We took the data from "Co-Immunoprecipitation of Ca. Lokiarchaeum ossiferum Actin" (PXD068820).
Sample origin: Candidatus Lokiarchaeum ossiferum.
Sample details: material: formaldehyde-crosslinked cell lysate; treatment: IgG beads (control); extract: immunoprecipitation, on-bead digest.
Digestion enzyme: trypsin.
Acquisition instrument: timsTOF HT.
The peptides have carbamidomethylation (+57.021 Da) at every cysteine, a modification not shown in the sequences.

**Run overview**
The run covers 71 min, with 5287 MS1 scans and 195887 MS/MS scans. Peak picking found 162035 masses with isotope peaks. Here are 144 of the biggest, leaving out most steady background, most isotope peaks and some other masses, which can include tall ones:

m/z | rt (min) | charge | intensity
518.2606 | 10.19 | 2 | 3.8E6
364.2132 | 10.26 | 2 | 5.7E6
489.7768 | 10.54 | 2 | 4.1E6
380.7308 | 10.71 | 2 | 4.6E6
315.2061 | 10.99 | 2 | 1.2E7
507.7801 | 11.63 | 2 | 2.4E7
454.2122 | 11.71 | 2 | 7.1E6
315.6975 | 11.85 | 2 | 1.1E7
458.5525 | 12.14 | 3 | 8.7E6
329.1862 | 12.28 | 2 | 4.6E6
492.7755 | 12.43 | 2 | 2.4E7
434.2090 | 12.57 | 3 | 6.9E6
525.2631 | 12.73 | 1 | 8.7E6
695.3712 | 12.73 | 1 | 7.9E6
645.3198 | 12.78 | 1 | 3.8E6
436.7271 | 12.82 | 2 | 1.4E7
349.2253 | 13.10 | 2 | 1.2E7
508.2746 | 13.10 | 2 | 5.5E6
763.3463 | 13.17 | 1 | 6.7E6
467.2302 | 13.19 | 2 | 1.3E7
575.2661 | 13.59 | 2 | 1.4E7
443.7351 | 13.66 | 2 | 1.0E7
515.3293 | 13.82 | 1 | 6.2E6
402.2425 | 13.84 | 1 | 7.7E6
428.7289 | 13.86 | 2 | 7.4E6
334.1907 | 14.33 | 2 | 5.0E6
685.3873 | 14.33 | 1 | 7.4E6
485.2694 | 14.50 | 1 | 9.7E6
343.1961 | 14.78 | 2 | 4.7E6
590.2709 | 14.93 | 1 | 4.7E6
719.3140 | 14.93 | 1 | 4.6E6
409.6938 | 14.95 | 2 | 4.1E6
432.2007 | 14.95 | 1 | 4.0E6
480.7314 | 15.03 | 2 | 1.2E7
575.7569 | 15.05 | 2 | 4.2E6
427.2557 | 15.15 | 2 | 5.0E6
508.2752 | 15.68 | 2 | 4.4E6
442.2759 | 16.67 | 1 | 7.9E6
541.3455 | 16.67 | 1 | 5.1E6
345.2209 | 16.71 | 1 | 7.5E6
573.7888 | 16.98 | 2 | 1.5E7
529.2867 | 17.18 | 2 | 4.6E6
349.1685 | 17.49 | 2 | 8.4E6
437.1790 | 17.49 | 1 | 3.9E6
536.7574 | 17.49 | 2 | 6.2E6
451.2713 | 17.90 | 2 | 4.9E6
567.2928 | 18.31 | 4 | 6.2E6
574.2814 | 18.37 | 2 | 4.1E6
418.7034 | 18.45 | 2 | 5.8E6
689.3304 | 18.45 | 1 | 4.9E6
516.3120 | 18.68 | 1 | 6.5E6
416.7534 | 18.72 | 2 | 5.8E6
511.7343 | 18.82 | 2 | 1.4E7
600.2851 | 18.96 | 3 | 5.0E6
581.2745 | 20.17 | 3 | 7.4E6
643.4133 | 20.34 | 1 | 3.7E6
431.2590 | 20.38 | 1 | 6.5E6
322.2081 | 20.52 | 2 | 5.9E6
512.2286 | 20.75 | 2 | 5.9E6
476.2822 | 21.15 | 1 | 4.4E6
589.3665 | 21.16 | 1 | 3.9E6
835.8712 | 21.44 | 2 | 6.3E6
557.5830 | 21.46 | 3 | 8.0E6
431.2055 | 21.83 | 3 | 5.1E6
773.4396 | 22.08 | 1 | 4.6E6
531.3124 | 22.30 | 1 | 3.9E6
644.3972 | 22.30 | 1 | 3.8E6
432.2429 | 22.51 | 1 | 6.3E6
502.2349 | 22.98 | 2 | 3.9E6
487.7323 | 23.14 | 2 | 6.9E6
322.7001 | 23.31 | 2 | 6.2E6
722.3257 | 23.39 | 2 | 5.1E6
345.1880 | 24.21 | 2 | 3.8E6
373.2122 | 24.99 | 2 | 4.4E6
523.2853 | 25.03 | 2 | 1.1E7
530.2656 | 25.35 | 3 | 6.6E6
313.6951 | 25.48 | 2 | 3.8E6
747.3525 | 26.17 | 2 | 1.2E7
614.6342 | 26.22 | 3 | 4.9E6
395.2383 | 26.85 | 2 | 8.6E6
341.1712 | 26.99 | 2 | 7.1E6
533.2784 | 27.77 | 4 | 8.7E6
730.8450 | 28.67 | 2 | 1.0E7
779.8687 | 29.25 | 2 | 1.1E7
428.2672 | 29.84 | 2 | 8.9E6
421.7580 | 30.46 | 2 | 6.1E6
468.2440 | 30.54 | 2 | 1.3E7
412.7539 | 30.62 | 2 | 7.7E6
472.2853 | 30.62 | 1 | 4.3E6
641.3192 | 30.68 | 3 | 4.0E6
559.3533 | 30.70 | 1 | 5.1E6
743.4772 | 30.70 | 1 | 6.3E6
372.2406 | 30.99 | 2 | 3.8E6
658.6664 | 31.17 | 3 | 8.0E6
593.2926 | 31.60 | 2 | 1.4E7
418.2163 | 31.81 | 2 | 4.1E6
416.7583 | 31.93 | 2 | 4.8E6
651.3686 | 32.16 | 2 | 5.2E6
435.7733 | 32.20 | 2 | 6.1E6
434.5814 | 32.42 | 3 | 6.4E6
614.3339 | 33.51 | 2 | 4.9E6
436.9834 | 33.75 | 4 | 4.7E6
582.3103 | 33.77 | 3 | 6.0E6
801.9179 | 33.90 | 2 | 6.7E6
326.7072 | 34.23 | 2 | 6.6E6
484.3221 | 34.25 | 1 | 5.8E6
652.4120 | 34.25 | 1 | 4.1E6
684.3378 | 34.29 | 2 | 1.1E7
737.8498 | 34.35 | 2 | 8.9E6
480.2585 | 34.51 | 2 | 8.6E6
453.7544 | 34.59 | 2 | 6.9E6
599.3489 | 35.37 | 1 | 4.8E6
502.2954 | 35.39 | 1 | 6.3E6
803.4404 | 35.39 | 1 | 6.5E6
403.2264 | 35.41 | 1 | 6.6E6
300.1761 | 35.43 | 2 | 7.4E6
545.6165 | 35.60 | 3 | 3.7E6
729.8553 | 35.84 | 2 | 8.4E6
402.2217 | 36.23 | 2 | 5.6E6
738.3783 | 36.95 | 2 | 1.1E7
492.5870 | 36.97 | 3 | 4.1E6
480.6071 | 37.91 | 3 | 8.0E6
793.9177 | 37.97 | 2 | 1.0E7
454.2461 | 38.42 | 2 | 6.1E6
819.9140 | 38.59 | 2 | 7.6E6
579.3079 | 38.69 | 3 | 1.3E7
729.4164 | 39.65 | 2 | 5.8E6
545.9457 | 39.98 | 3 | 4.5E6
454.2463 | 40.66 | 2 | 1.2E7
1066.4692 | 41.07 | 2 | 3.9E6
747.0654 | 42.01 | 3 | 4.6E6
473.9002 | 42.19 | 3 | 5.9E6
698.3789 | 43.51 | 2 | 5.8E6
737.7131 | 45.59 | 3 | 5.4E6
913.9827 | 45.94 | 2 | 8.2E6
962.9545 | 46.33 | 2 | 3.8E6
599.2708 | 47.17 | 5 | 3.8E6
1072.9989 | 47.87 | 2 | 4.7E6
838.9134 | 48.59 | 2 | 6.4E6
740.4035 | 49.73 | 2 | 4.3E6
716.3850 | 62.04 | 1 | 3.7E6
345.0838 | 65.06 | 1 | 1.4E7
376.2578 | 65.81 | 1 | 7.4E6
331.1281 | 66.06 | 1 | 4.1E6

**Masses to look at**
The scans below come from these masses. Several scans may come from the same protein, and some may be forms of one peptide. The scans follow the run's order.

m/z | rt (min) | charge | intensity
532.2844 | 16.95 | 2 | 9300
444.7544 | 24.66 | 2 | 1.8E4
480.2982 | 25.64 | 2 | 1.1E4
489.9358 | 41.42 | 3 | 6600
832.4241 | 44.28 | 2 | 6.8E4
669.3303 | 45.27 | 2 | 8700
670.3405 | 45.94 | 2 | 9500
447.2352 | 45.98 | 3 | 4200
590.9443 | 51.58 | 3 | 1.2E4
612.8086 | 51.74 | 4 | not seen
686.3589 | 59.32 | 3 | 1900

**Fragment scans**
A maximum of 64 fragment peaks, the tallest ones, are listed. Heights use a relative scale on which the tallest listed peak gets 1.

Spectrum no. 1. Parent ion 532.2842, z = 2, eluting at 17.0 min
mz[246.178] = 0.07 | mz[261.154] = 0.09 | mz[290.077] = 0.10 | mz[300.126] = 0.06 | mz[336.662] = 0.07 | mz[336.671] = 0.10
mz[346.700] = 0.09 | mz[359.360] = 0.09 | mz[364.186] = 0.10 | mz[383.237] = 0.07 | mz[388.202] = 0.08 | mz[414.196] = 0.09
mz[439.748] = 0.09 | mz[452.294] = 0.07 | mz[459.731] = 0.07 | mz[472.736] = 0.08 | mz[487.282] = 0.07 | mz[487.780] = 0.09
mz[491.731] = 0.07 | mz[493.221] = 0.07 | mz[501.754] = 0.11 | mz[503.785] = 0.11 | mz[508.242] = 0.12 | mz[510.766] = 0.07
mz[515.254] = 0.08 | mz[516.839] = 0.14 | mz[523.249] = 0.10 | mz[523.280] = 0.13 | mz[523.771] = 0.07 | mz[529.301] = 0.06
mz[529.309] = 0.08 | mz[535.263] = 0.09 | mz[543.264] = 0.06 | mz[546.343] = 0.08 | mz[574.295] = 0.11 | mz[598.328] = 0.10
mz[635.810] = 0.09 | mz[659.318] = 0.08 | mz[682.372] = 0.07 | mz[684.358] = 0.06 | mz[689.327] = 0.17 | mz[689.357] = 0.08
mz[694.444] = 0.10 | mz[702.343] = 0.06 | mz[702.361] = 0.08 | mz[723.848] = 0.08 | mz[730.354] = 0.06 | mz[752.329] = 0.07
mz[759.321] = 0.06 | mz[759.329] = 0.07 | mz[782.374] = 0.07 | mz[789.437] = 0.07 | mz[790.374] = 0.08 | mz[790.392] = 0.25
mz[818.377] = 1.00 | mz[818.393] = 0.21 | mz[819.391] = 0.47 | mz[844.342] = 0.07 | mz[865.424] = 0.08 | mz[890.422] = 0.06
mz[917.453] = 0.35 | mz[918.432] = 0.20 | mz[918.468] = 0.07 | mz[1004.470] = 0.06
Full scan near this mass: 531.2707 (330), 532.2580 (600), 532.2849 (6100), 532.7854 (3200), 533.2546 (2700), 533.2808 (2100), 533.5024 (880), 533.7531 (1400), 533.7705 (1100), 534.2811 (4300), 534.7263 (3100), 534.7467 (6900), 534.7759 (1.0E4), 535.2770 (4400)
Assigned peaks: [(246.178, "y2"), (535.263, "y4"), (529.309, "b5"), (689.327, "b6"), (818.377, "b7"), (917.453, "b8"), (890.422, "y8-NH3"), (336.662, "b6-NH3^2"), (523.280, "precursor-H2O^2"), (523.771, "precursor-NH3^2")]
Interpretation: RGITTCEVK
Probability: 90%
Source protein: Imidazolonepropionase (NEF87_001146, A0ABY6HMX3)

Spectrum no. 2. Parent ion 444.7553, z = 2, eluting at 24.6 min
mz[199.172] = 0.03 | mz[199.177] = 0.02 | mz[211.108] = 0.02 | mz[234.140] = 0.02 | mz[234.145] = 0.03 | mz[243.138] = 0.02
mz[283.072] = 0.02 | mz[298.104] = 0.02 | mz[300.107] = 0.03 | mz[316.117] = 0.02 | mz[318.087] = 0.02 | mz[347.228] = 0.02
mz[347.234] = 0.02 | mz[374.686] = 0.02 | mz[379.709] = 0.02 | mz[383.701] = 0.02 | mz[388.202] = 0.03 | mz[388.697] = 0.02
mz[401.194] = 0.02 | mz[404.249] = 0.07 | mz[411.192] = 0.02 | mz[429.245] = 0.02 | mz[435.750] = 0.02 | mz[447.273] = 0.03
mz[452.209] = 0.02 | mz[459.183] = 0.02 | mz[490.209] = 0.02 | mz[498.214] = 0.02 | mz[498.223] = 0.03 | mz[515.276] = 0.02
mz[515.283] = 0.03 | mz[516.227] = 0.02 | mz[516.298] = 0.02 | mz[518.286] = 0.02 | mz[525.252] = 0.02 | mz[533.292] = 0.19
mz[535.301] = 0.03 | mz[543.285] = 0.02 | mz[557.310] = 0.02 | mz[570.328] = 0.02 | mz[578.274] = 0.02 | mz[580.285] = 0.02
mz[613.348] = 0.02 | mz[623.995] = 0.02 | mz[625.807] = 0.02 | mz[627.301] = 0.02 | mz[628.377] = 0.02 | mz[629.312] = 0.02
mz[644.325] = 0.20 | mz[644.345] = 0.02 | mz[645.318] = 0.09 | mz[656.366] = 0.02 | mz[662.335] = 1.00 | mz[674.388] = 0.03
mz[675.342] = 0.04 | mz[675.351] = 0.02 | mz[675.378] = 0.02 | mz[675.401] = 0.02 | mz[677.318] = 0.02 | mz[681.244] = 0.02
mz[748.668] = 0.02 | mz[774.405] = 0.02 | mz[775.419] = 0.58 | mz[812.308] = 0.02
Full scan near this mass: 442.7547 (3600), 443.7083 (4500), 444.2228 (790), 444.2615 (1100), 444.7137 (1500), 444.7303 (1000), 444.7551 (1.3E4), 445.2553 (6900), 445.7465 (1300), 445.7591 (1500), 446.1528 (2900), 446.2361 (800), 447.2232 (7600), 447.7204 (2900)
Assigned peaks: [(234.145, "y2"), (347.228, "y3"), (404.249, "y4"), (533.292, "y5"), (662.335, "y6"), (775.419, "y7"), (515.283, "y5-H2O"), (644.325, "y6-H2O"), (435.750, "precursor-H2O^2")]
Interpretation: IIEEGLSK
Probability: 99%
Source protein: Imidazolonepropionase (NEF87_001146, A0ABY6HMX3)

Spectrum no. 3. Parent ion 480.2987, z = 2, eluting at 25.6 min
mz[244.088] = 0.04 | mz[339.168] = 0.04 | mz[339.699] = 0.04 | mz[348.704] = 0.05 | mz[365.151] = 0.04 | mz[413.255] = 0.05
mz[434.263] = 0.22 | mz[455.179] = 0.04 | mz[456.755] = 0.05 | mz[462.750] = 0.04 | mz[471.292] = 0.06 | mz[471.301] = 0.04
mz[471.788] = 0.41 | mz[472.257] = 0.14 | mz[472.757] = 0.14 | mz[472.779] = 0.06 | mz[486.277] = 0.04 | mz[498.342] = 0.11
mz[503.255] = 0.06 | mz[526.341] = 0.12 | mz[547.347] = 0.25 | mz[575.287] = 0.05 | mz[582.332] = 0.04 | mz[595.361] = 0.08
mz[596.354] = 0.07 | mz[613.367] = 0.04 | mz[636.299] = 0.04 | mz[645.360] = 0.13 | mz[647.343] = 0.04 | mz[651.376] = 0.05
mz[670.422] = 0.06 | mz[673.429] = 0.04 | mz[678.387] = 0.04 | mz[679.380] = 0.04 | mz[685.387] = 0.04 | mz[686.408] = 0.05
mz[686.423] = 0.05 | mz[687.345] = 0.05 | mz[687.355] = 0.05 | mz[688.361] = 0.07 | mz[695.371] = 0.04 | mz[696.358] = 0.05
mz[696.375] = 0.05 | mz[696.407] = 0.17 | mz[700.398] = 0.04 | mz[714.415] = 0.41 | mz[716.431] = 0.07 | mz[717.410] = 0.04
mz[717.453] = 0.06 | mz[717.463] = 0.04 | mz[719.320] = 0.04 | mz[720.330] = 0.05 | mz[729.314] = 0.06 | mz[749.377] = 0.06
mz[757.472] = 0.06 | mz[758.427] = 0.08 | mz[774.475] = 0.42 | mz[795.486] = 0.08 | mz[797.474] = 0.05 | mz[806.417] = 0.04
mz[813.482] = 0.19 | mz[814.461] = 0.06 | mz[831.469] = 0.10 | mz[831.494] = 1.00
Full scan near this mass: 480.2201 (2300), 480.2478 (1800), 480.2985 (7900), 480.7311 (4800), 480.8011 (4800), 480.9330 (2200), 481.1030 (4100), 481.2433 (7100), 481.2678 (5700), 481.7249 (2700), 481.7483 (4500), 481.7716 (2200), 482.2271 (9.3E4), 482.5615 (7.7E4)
Assigned peaks: [(434.263, "y4"), (547.347, "y5"), (717.453, "y7"), (774.475, "y8"), (831.494, "y9"), (413.255, "b5"), (526.341, "b6"), (613.367, "b7"), (714.415, "b8"), (813.482, "b9"), (814.461, "y9-NH3"), (595.361, "b7-H2O"), (696.407, "b8-H2O"), (348.704, "b8-H2O^2"), (795.486, "b9-H2O"), (498.342, "a6"), (686.423, "a8"), (471.292, "precursor-H2O^2"), (471.788, "precursor-NH3^2")]
Interpretation: KGGGILSTVK
Probability: 99%
Source protein: Imidazolonepropionase (NEF87_001146, A0ABY6HMX3)

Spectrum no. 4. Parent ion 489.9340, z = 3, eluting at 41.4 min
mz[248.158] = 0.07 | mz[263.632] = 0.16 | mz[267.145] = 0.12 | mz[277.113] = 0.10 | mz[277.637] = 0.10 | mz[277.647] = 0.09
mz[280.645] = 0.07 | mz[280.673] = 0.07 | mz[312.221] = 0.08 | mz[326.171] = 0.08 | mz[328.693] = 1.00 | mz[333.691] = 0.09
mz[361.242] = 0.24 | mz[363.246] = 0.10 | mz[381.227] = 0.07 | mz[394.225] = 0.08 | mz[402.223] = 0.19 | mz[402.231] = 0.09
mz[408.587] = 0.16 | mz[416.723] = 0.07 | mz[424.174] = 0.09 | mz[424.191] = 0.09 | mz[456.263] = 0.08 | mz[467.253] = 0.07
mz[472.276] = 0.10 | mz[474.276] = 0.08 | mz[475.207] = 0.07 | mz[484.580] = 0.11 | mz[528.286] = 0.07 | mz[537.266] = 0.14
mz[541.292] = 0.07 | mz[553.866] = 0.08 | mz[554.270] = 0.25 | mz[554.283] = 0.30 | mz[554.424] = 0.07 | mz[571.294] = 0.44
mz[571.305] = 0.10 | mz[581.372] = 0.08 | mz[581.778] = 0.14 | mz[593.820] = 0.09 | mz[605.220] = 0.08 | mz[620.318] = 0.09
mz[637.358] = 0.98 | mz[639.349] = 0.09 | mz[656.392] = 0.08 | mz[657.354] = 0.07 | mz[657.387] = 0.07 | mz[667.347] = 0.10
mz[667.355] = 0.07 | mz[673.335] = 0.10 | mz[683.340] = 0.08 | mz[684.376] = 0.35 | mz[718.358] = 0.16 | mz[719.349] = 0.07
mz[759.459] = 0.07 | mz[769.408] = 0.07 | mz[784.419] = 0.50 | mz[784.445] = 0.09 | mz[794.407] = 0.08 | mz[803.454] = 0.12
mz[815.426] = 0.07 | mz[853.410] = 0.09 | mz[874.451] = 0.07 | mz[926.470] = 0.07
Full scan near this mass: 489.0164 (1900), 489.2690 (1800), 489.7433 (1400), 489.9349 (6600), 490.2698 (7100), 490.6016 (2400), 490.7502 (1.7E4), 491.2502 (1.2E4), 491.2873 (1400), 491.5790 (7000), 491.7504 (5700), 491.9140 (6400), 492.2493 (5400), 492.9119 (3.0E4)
Assigned peaks: [(248.158, "y2"), (361.242, "y3"), (637.358, "y5"), (784.419, "y6"), (571.294, "b5"), (684.376, "b6"), (554.283, "b9^2"), (472.276, "y4-H2O"), (620.318, "y5-NH3"), (554.270, "b5-NH3"), (277.637, "b5-NH3^2"), (667.355, "b6-NH3"), (333.691, "b6-H2O^2"), (537.266, "internal IFFE")]
Interpretation: KRGDNIFFEITK
Probability: 90%
Source protein: Imidazolonepropionase (NEF87_001146, A0ABY6HMX3)

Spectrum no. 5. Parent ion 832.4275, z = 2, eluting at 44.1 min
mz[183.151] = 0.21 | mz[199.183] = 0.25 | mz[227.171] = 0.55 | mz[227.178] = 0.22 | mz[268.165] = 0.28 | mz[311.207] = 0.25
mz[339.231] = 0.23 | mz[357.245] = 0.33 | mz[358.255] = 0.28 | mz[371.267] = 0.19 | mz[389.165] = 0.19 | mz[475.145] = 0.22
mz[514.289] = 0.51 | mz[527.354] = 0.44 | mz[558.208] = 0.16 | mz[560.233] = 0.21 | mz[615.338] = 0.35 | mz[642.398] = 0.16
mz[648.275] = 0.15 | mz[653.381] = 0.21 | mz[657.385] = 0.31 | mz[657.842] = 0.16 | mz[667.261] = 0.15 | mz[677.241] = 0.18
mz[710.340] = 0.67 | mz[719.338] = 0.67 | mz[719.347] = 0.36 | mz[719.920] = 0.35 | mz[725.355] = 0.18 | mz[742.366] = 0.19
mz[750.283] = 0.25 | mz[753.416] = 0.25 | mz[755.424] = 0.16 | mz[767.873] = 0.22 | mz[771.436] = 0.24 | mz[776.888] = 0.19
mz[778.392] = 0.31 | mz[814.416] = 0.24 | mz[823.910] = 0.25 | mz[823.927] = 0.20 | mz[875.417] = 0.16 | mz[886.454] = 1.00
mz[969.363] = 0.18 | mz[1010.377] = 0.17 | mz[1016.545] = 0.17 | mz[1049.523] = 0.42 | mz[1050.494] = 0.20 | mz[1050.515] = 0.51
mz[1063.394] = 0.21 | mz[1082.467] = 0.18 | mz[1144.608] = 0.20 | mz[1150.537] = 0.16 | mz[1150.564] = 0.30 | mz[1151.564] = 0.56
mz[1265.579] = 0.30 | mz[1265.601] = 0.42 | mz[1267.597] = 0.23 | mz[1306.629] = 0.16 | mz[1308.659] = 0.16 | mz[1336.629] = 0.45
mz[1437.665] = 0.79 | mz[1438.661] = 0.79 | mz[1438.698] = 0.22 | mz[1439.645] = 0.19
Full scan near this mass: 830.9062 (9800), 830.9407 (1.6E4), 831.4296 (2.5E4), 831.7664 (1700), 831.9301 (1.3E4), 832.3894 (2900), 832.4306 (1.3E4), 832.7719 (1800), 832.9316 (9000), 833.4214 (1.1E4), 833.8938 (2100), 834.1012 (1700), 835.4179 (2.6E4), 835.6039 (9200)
Assigned peaks: [(357.245, "y3"), (527.354, "y5"), (771.436, "y7"), (886.454, "y8"), (1049.523, "y9"), (1150.564, "y10"), (1265.579, "y11"), (1336.629, "y12"), (1437.665, "y13"), (719.338, "y13^2"), (227.178, "b2"), (514.289, "b5"), (615.338, "b6"), (778.392, "b7"), (753.416, "y7-H2O"), (710.340, "y13-H2O^2"), (875.417, "b8-H2O"), (199.183, "a2"), (823.910, "precursor-NH3^2"), (268.165, "internal GLP"), (389.165, "internal TADT"), (1438.661, "y13+i")]
Interpretation: IITADTYDEDGLPIK
Probability: 99%
Source protein: DNA-directed RNA polymerase subunit Rpo1N (rpo1N, A0ABY6HPN1)

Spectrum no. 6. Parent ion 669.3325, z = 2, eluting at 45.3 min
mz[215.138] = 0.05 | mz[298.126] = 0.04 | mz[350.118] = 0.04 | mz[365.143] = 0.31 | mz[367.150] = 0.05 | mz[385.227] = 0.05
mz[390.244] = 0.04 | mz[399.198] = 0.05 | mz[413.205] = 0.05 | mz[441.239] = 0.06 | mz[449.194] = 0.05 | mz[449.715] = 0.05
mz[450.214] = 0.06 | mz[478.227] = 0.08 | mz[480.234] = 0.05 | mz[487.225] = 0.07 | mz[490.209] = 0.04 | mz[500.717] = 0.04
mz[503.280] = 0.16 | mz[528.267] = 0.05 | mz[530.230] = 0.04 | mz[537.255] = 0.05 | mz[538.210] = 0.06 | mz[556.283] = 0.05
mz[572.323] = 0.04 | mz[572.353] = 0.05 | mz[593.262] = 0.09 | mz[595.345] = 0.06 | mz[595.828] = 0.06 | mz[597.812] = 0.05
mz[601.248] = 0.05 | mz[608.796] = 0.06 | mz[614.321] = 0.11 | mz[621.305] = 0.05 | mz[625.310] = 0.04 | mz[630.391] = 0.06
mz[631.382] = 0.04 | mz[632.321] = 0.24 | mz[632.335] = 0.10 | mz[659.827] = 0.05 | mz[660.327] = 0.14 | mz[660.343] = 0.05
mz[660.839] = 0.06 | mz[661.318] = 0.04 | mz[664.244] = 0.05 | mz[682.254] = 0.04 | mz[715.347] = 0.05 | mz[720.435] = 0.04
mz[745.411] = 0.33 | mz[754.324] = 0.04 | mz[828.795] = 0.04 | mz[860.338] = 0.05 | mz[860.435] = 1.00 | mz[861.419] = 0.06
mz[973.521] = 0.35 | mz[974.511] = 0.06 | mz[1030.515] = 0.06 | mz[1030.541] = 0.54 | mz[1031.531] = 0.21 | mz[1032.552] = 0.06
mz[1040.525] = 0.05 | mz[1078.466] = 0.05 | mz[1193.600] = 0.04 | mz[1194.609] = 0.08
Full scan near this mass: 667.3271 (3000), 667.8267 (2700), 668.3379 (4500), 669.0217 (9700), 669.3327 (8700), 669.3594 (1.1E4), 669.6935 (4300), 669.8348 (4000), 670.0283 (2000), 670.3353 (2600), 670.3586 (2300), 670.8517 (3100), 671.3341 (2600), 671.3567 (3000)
Assigned peaks: [(503.280, "y4"), (632.321, "y5"), (745.411, "y6"), (860.435, "y7"), (973.521, "y8"), (1030.541, "y9"), (1193.600, "y10"), (365.143, "b4"), (478.227, "b5"), (593.262, "b6"), (1078.466, "b10"), (614.321, "y5-H2O"), (660.327, "precursor-H2O^2")]
Interpretation: SGYGLDLENELK
Probability: 99%
Source protein: Imidazolonepropionase (NEF87_001146, A0ABY6HMX3)

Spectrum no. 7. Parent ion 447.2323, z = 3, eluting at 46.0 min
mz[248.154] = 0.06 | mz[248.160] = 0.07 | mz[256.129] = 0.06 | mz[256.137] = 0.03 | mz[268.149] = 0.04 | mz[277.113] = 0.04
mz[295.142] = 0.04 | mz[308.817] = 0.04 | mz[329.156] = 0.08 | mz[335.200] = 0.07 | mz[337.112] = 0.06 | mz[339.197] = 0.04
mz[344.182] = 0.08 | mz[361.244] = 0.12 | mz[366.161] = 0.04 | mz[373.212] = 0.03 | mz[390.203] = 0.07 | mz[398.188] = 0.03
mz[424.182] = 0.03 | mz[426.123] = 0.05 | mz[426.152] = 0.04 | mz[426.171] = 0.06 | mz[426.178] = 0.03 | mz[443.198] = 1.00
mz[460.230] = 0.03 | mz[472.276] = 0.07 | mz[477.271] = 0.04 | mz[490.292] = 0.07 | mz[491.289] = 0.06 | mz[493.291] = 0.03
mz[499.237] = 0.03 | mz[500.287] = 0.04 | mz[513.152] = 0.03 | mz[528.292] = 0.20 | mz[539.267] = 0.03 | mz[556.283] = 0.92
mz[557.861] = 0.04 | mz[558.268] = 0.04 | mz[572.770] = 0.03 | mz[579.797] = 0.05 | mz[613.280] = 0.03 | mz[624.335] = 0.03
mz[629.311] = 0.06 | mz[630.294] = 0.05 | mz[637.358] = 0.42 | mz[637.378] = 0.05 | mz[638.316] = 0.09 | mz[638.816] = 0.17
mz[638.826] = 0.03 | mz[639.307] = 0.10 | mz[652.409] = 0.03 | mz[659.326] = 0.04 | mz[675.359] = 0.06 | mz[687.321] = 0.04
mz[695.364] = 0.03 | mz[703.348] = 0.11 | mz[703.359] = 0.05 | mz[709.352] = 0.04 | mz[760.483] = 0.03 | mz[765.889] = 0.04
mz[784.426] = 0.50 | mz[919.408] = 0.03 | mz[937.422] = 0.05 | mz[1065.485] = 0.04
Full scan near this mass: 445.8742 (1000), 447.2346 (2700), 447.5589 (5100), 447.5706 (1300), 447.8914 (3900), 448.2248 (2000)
Against scan 4, this peptide measures about 128.11 Da lighter. Recurring here: scan 4's y2, y3, y5 and y6. Shifted by that mass: that scan's b5 to 443.198 (b4 here), b6 to 556.283 (b5 here).
Assigned peaks: [(248.160, "y2"), (361.244, "y3"), (490.292, "y4"), (637.358, "y5"), (784.426, "y6"), (329.156, "b3"), (443.198, "b4"), (556.283, "b5"), (703.348, "b6"), (472.276, "y4-H2O"), (426.171, "b4-NH3"), (528.292, "a5"), (675.359, "a6"), (295.142, "internal FF"), (344.182, "internal EIT"), (390.203, "internal FEI")]
Interpretation: RGDNIFFEITK
Probability: 90%
Source protein: Imidazolonepropionase (NEF87_001146, A0ABY6HMX3)

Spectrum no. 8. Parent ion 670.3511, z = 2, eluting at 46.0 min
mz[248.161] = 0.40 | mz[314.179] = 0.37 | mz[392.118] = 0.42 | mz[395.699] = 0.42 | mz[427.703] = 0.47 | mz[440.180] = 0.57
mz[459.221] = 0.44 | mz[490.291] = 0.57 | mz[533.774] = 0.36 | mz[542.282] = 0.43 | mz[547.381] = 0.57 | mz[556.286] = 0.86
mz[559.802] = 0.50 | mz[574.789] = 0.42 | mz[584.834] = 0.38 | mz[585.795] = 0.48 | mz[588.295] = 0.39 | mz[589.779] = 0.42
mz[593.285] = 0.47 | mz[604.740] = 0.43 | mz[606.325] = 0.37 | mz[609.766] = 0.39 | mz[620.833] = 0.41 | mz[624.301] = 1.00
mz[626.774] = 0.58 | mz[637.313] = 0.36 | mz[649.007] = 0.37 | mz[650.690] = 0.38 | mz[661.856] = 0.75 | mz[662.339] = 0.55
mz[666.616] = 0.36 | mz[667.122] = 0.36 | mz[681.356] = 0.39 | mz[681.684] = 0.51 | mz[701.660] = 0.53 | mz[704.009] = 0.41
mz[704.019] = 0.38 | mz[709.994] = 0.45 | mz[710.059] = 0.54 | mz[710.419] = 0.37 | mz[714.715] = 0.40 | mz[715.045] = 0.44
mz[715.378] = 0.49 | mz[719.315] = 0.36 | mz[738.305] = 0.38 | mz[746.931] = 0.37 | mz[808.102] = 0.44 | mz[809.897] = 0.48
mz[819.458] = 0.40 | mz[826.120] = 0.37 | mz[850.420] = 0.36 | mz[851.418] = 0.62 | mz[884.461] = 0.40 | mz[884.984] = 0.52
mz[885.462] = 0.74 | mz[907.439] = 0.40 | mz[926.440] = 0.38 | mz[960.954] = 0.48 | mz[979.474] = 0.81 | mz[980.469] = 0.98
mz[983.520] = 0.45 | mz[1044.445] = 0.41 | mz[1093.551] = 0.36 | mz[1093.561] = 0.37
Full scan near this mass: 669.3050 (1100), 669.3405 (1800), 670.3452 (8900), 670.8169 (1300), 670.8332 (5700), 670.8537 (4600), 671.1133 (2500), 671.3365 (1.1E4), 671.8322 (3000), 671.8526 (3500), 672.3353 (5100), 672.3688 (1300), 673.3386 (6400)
Same neutral mass as scan 7, at another charge and at about the same time. Recurring here: scan 7's b5, y2 and y4.
Assigned peaks: [(248.161, "y2"), (490.291, "y4"), (556.286, "b5"), (850.420, "b7"), (979.474, "b8"), (588.295, "b10-H2O^2"), (980.469, "b8+i")]
Interpretation: RGDNIFFEITK
Probability: 90%
Source protein: Imidazolonepropionase (NEF87_001146, A0ABY6HMX3)

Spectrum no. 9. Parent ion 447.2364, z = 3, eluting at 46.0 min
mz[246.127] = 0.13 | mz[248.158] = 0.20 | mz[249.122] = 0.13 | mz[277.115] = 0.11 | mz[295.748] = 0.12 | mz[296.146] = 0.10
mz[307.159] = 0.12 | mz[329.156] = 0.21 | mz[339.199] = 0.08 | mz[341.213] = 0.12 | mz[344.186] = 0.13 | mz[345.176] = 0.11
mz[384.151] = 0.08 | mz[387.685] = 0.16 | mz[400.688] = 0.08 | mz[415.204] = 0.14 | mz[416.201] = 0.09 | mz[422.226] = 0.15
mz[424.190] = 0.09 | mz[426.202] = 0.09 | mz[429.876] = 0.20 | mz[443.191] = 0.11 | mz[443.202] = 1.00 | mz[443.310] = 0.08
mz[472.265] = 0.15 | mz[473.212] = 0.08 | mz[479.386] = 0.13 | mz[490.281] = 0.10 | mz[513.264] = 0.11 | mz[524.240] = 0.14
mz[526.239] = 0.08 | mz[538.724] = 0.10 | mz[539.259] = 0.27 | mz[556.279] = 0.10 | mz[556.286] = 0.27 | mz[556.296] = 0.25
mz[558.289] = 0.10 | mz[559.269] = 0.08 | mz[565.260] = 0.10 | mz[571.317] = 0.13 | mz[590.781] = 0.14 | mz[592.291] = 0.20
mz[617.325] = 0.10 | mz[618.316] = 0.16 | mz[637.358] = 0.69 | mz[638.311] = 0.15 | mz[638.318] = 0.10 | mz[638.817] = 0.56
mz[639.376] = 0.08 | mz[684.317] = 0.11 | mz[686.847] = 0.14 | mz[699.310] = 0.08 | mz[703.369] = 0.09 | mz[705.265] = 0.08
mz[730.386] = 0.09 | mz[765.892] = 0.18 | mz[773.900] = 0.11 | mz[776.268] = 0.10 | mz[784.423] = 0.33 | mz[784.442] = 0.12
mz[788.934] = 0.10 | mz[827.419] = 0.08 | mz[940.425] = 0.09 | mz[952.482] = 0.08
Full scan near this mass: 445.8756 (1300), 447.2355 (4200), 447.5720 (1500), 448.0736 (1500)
The same neutral mass as scan 8, in a different charge state and at about the same time. The peaks in common include scan 8's b5, y2 and y4.
Assigned peaks: [(248.158, "y2"), (490.281, "y4"), (637.358, "y5"), (784.423, "y6"), (329.156, "b3"), (443.202, "b4"), (556.286, "b5"), (539.259, "b5-NH3"), (415.204, "a4"), (424.190, "internal FFE")]
Interpretation: RGDNIFFEITK
Probability: 99%
Source protein: Imidazolonepropionase (NEF87_001146, A0ABY6HMX3)

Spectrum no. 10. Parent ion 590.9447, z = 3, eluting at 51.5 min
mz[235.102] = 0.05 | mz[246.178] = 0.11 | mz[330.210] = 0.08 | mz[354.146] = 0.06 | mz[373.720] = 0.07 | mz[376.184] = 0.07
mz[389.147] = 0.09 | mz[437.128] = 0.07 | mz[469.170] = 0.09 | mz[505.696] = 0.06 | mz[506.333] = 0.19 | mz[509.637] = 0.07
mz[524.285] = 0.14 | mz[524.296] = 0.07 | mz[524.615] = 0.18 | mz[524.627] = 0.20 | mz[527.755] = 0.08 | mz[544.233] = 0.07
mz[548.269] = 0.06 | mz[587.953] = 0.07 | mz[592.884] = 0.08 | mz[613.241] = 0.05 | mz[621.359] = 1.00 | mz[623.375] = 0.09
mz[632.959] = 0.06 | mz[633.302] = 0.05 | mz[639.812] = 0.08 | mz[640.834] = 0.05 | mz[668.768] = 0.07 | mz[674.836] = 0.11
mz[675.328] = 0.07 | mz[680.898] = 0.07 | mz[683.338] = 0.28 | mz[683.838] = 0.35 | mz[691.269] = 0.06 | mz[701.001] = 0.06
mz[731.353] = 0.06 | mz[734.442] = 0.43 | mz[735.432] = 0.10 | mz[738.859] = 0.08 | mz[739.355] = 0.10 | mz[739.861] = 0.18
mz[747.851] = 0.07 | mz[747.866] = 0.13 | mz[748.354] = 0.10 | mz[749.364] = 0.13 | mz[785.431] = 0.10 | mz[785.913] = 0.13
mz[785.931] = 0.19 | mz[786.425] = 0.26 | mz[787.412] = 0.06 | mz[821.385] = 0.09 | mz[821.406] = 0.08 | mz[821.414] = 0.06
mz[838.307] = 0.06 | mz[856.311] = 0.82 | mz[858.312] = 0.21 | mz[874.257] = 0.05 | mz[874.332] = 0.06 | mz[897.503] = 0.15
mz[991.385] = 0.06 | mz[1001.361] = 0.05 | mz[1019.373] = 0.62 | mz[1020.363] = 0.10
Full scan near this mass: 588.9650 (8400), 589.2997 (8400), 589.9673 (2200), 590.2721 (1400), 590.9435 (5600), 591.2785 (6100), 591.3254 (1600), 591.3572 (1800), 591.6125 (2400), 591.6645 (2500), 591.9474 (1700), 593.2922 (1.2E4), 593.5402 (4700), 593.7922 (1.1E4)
Assigned peaks: [(246.178, "y2"), (506.333, "y4"), (621.359, "y5"), (734.442, "y6"), (897.503, "y7"), (639.812, "y10^2"), (683.338, "y11^2"), (747.866, "y12^2"), (821.385, "y13^2"), (874.332, "b7"), (674.836, "y11-NH3^2"), (738.859, "y12-H2O^2"), (739.355, "y12-NH3^2"), (856.311, "b7-H2O"), (1019.373, "b8-H2O"), (376.184, "internal LDF"), (469.170, "internal SHED"), (683.838, "y11^2+i")]
Interpretation: EFESHEDYLDFIVK
Probability: 99%
Source protein: Imidazolonepropionase (NEF87_001146, A0ABY6HMX3)

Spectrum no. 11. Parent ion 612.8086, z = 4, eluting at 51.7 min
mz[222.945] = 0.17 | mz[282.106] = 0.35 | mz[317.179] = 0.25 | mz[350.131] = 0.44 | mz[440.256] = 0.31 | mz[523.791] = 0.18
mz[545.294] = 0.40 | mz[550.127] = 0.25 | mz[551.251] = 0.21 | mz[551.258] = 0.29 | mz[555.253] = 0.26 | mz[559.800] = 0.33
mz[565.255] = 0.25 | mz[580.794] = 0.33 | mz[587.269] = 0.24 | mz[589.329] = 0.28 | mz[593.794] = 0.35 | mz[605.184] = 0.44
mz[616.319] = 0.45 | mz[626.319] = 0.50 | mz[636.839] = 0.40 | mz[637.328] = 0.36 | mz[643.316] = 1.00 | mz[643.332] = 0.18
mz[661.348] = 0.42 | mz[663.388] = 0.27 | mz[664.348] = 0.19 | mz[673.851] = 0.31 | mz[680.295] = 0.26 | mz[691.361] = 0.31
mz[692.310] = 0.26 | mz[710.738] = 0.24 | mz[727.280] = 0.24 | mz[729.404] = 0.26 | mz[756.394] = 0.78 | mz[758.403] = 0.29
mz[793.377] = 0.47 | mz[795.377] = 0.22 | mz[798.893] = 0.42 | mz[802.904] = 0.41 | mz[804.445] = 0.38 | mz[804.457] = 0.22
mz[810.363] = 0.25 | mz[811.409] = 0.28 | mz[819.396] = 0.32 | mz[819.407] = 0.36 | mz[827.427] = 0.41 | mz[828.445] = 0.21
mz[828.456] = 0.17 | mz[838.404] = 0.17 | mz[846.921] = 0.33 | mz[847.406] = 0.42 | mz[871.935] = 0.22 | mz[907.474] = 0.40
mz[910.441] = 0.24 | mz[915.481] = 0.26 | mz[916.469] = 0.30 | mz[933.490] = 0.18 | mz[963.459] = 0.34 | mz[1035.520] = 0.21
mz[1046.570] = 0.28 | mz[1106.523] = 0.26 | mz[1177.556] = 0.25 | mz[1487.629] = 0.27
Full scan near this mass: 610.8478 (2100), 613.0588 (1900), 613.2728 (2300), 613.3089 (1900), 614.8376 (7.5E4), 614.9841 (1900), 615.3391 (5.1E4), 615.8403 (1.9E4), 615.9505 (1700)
Assigned peaks: [(636.839, "y12^2"), (811.409, "y15^2"), (846.921, "y16^2"), (643.316, "b7"), (756.394, "b8"), (827.427, "b9"), (673.851, "b14^2"), (1035.520, "b21^2"), (661.348, "y6-NH3"), (838.404, "y16-NH3^2")]
Interpretation: VRGDAGSIASDFLGDTAHSVIMTK
Probability: 90%
Source protein: DNA-directed RNA polymerase subunit Rpo1N (rpo1N, A0ABY6HPN1)

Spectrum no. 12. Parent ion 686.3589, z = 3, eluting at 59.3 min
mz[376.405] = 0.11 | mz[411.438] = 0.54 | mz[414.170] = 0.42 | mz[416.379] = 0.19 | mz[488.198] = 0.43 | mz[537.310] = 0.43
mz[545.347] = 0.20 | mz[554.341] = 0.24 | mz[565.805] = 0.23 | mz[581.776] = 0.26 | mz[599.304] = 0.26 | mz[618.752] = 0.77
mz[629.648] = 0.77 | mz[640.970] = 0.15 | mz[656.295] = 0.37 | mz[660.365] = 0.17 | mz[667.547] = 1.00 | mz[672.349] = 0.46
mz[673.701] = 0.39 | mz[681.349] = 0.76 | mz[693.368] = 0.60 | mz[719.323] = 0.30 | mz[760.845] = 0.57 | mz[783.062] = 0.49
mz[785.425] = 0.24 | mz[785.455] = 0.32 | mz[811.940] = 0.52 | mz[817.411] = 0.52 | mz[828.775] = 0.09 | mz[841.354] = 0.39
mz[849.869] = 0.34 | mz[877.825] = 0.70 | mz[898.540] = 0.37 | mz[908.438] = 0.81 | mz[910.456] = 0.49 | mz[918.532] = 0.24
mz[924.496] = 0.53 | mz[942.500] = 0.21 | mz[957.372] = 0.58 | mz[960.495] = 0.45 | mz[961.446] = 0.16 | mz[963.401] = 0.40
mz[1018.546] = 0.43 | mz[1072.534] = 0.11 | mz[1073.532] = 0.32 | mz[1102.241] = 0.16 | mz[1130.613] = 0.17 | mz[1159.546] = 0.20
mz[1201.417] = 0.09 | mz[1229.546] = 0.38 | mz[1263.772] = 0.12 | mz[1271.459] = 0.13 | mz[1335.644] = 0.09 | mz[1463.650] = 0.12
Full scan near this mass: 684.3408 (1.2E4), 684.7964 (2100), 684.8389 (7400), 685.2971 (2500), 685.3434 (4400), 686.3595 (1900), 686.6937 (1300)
Assigned peaks: [(1072.534, "y9"), (1159.546, "y10"), (693.368, "y12^2"), (672.349, "b6"), (785.455, "b7"), (898.540, "b8"), (1130.613, "b10-H2O"), (565.805, "b10-H2O^2")]
Interpretation: AKTEELLLSYYSDLVNAK
Probability: 60%
Source protein: Nudix hydrolase domain-containing protein (NEF87_002920, A0ABY6HSZ0), if the peptide is right

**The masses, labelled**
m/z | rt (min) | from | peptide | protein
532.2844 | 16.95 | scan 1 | RGITTCEVK | Imidazolonepropionase (A0ABY6HMX3)
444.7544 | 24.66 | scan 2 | IIEEGLSK | Imidazolonepropionase (A0ABY6HMX3)
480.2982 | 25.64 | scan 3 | KGGGILSTVK | Imidazolonepropionase (A0ABY6HMX3)
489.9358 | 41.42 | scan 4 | KRGDNIFFEITK | Imidazolonepropionase (A0ABY6HMX3)
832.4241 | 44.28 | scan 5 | IITADTYDEDGLPIK | rpo1N
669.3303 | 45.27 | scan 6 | SGYGLDLENELK | Imidazolonepropionase (A0ABY6HMX3)
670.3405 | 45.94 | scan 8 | RGDNIFFEITK | Imidazolonepropionase (A0ABY6HMX3)
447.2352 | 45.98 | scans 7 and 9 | RGDNIFFEITK | Imidazolonepropionase (A0ABY6HMX3)
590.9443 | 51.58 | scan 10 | EFESHEDYLDFIVK | Imidazolonepropionase (A0ABY6HMX3)
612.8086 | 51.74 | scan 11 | VRGDAGSIASDFLGDTAHSVIMTK | rpo1N
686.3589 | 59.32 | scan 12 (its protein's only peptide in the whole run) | AKTEELLLSYYSDLVNAK (uncertain) | Nudix hydrolase domain-containing protein (A0ABY6HSZ0), if the peptide is right (rests on one peptide)

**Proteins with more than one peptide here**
- Scans 1, 2, 3, 4, 6, 7, 8, 9 and 10: 7 peptides of Imidazolonepropionase (NEF87_001146, A0ABY6HMX3). These scans cover residues 64-75, 115-124, 148-168, 199-212 and 218-225 of its 419 residues.
- Scans 5 and 11: 2 peptides of DNA-directed RNA polymerase subunit Rpo1N (rpo1N, A0ABY6HPN1). These scans cover residues 6-20 and 698-721 of its 1026 residues.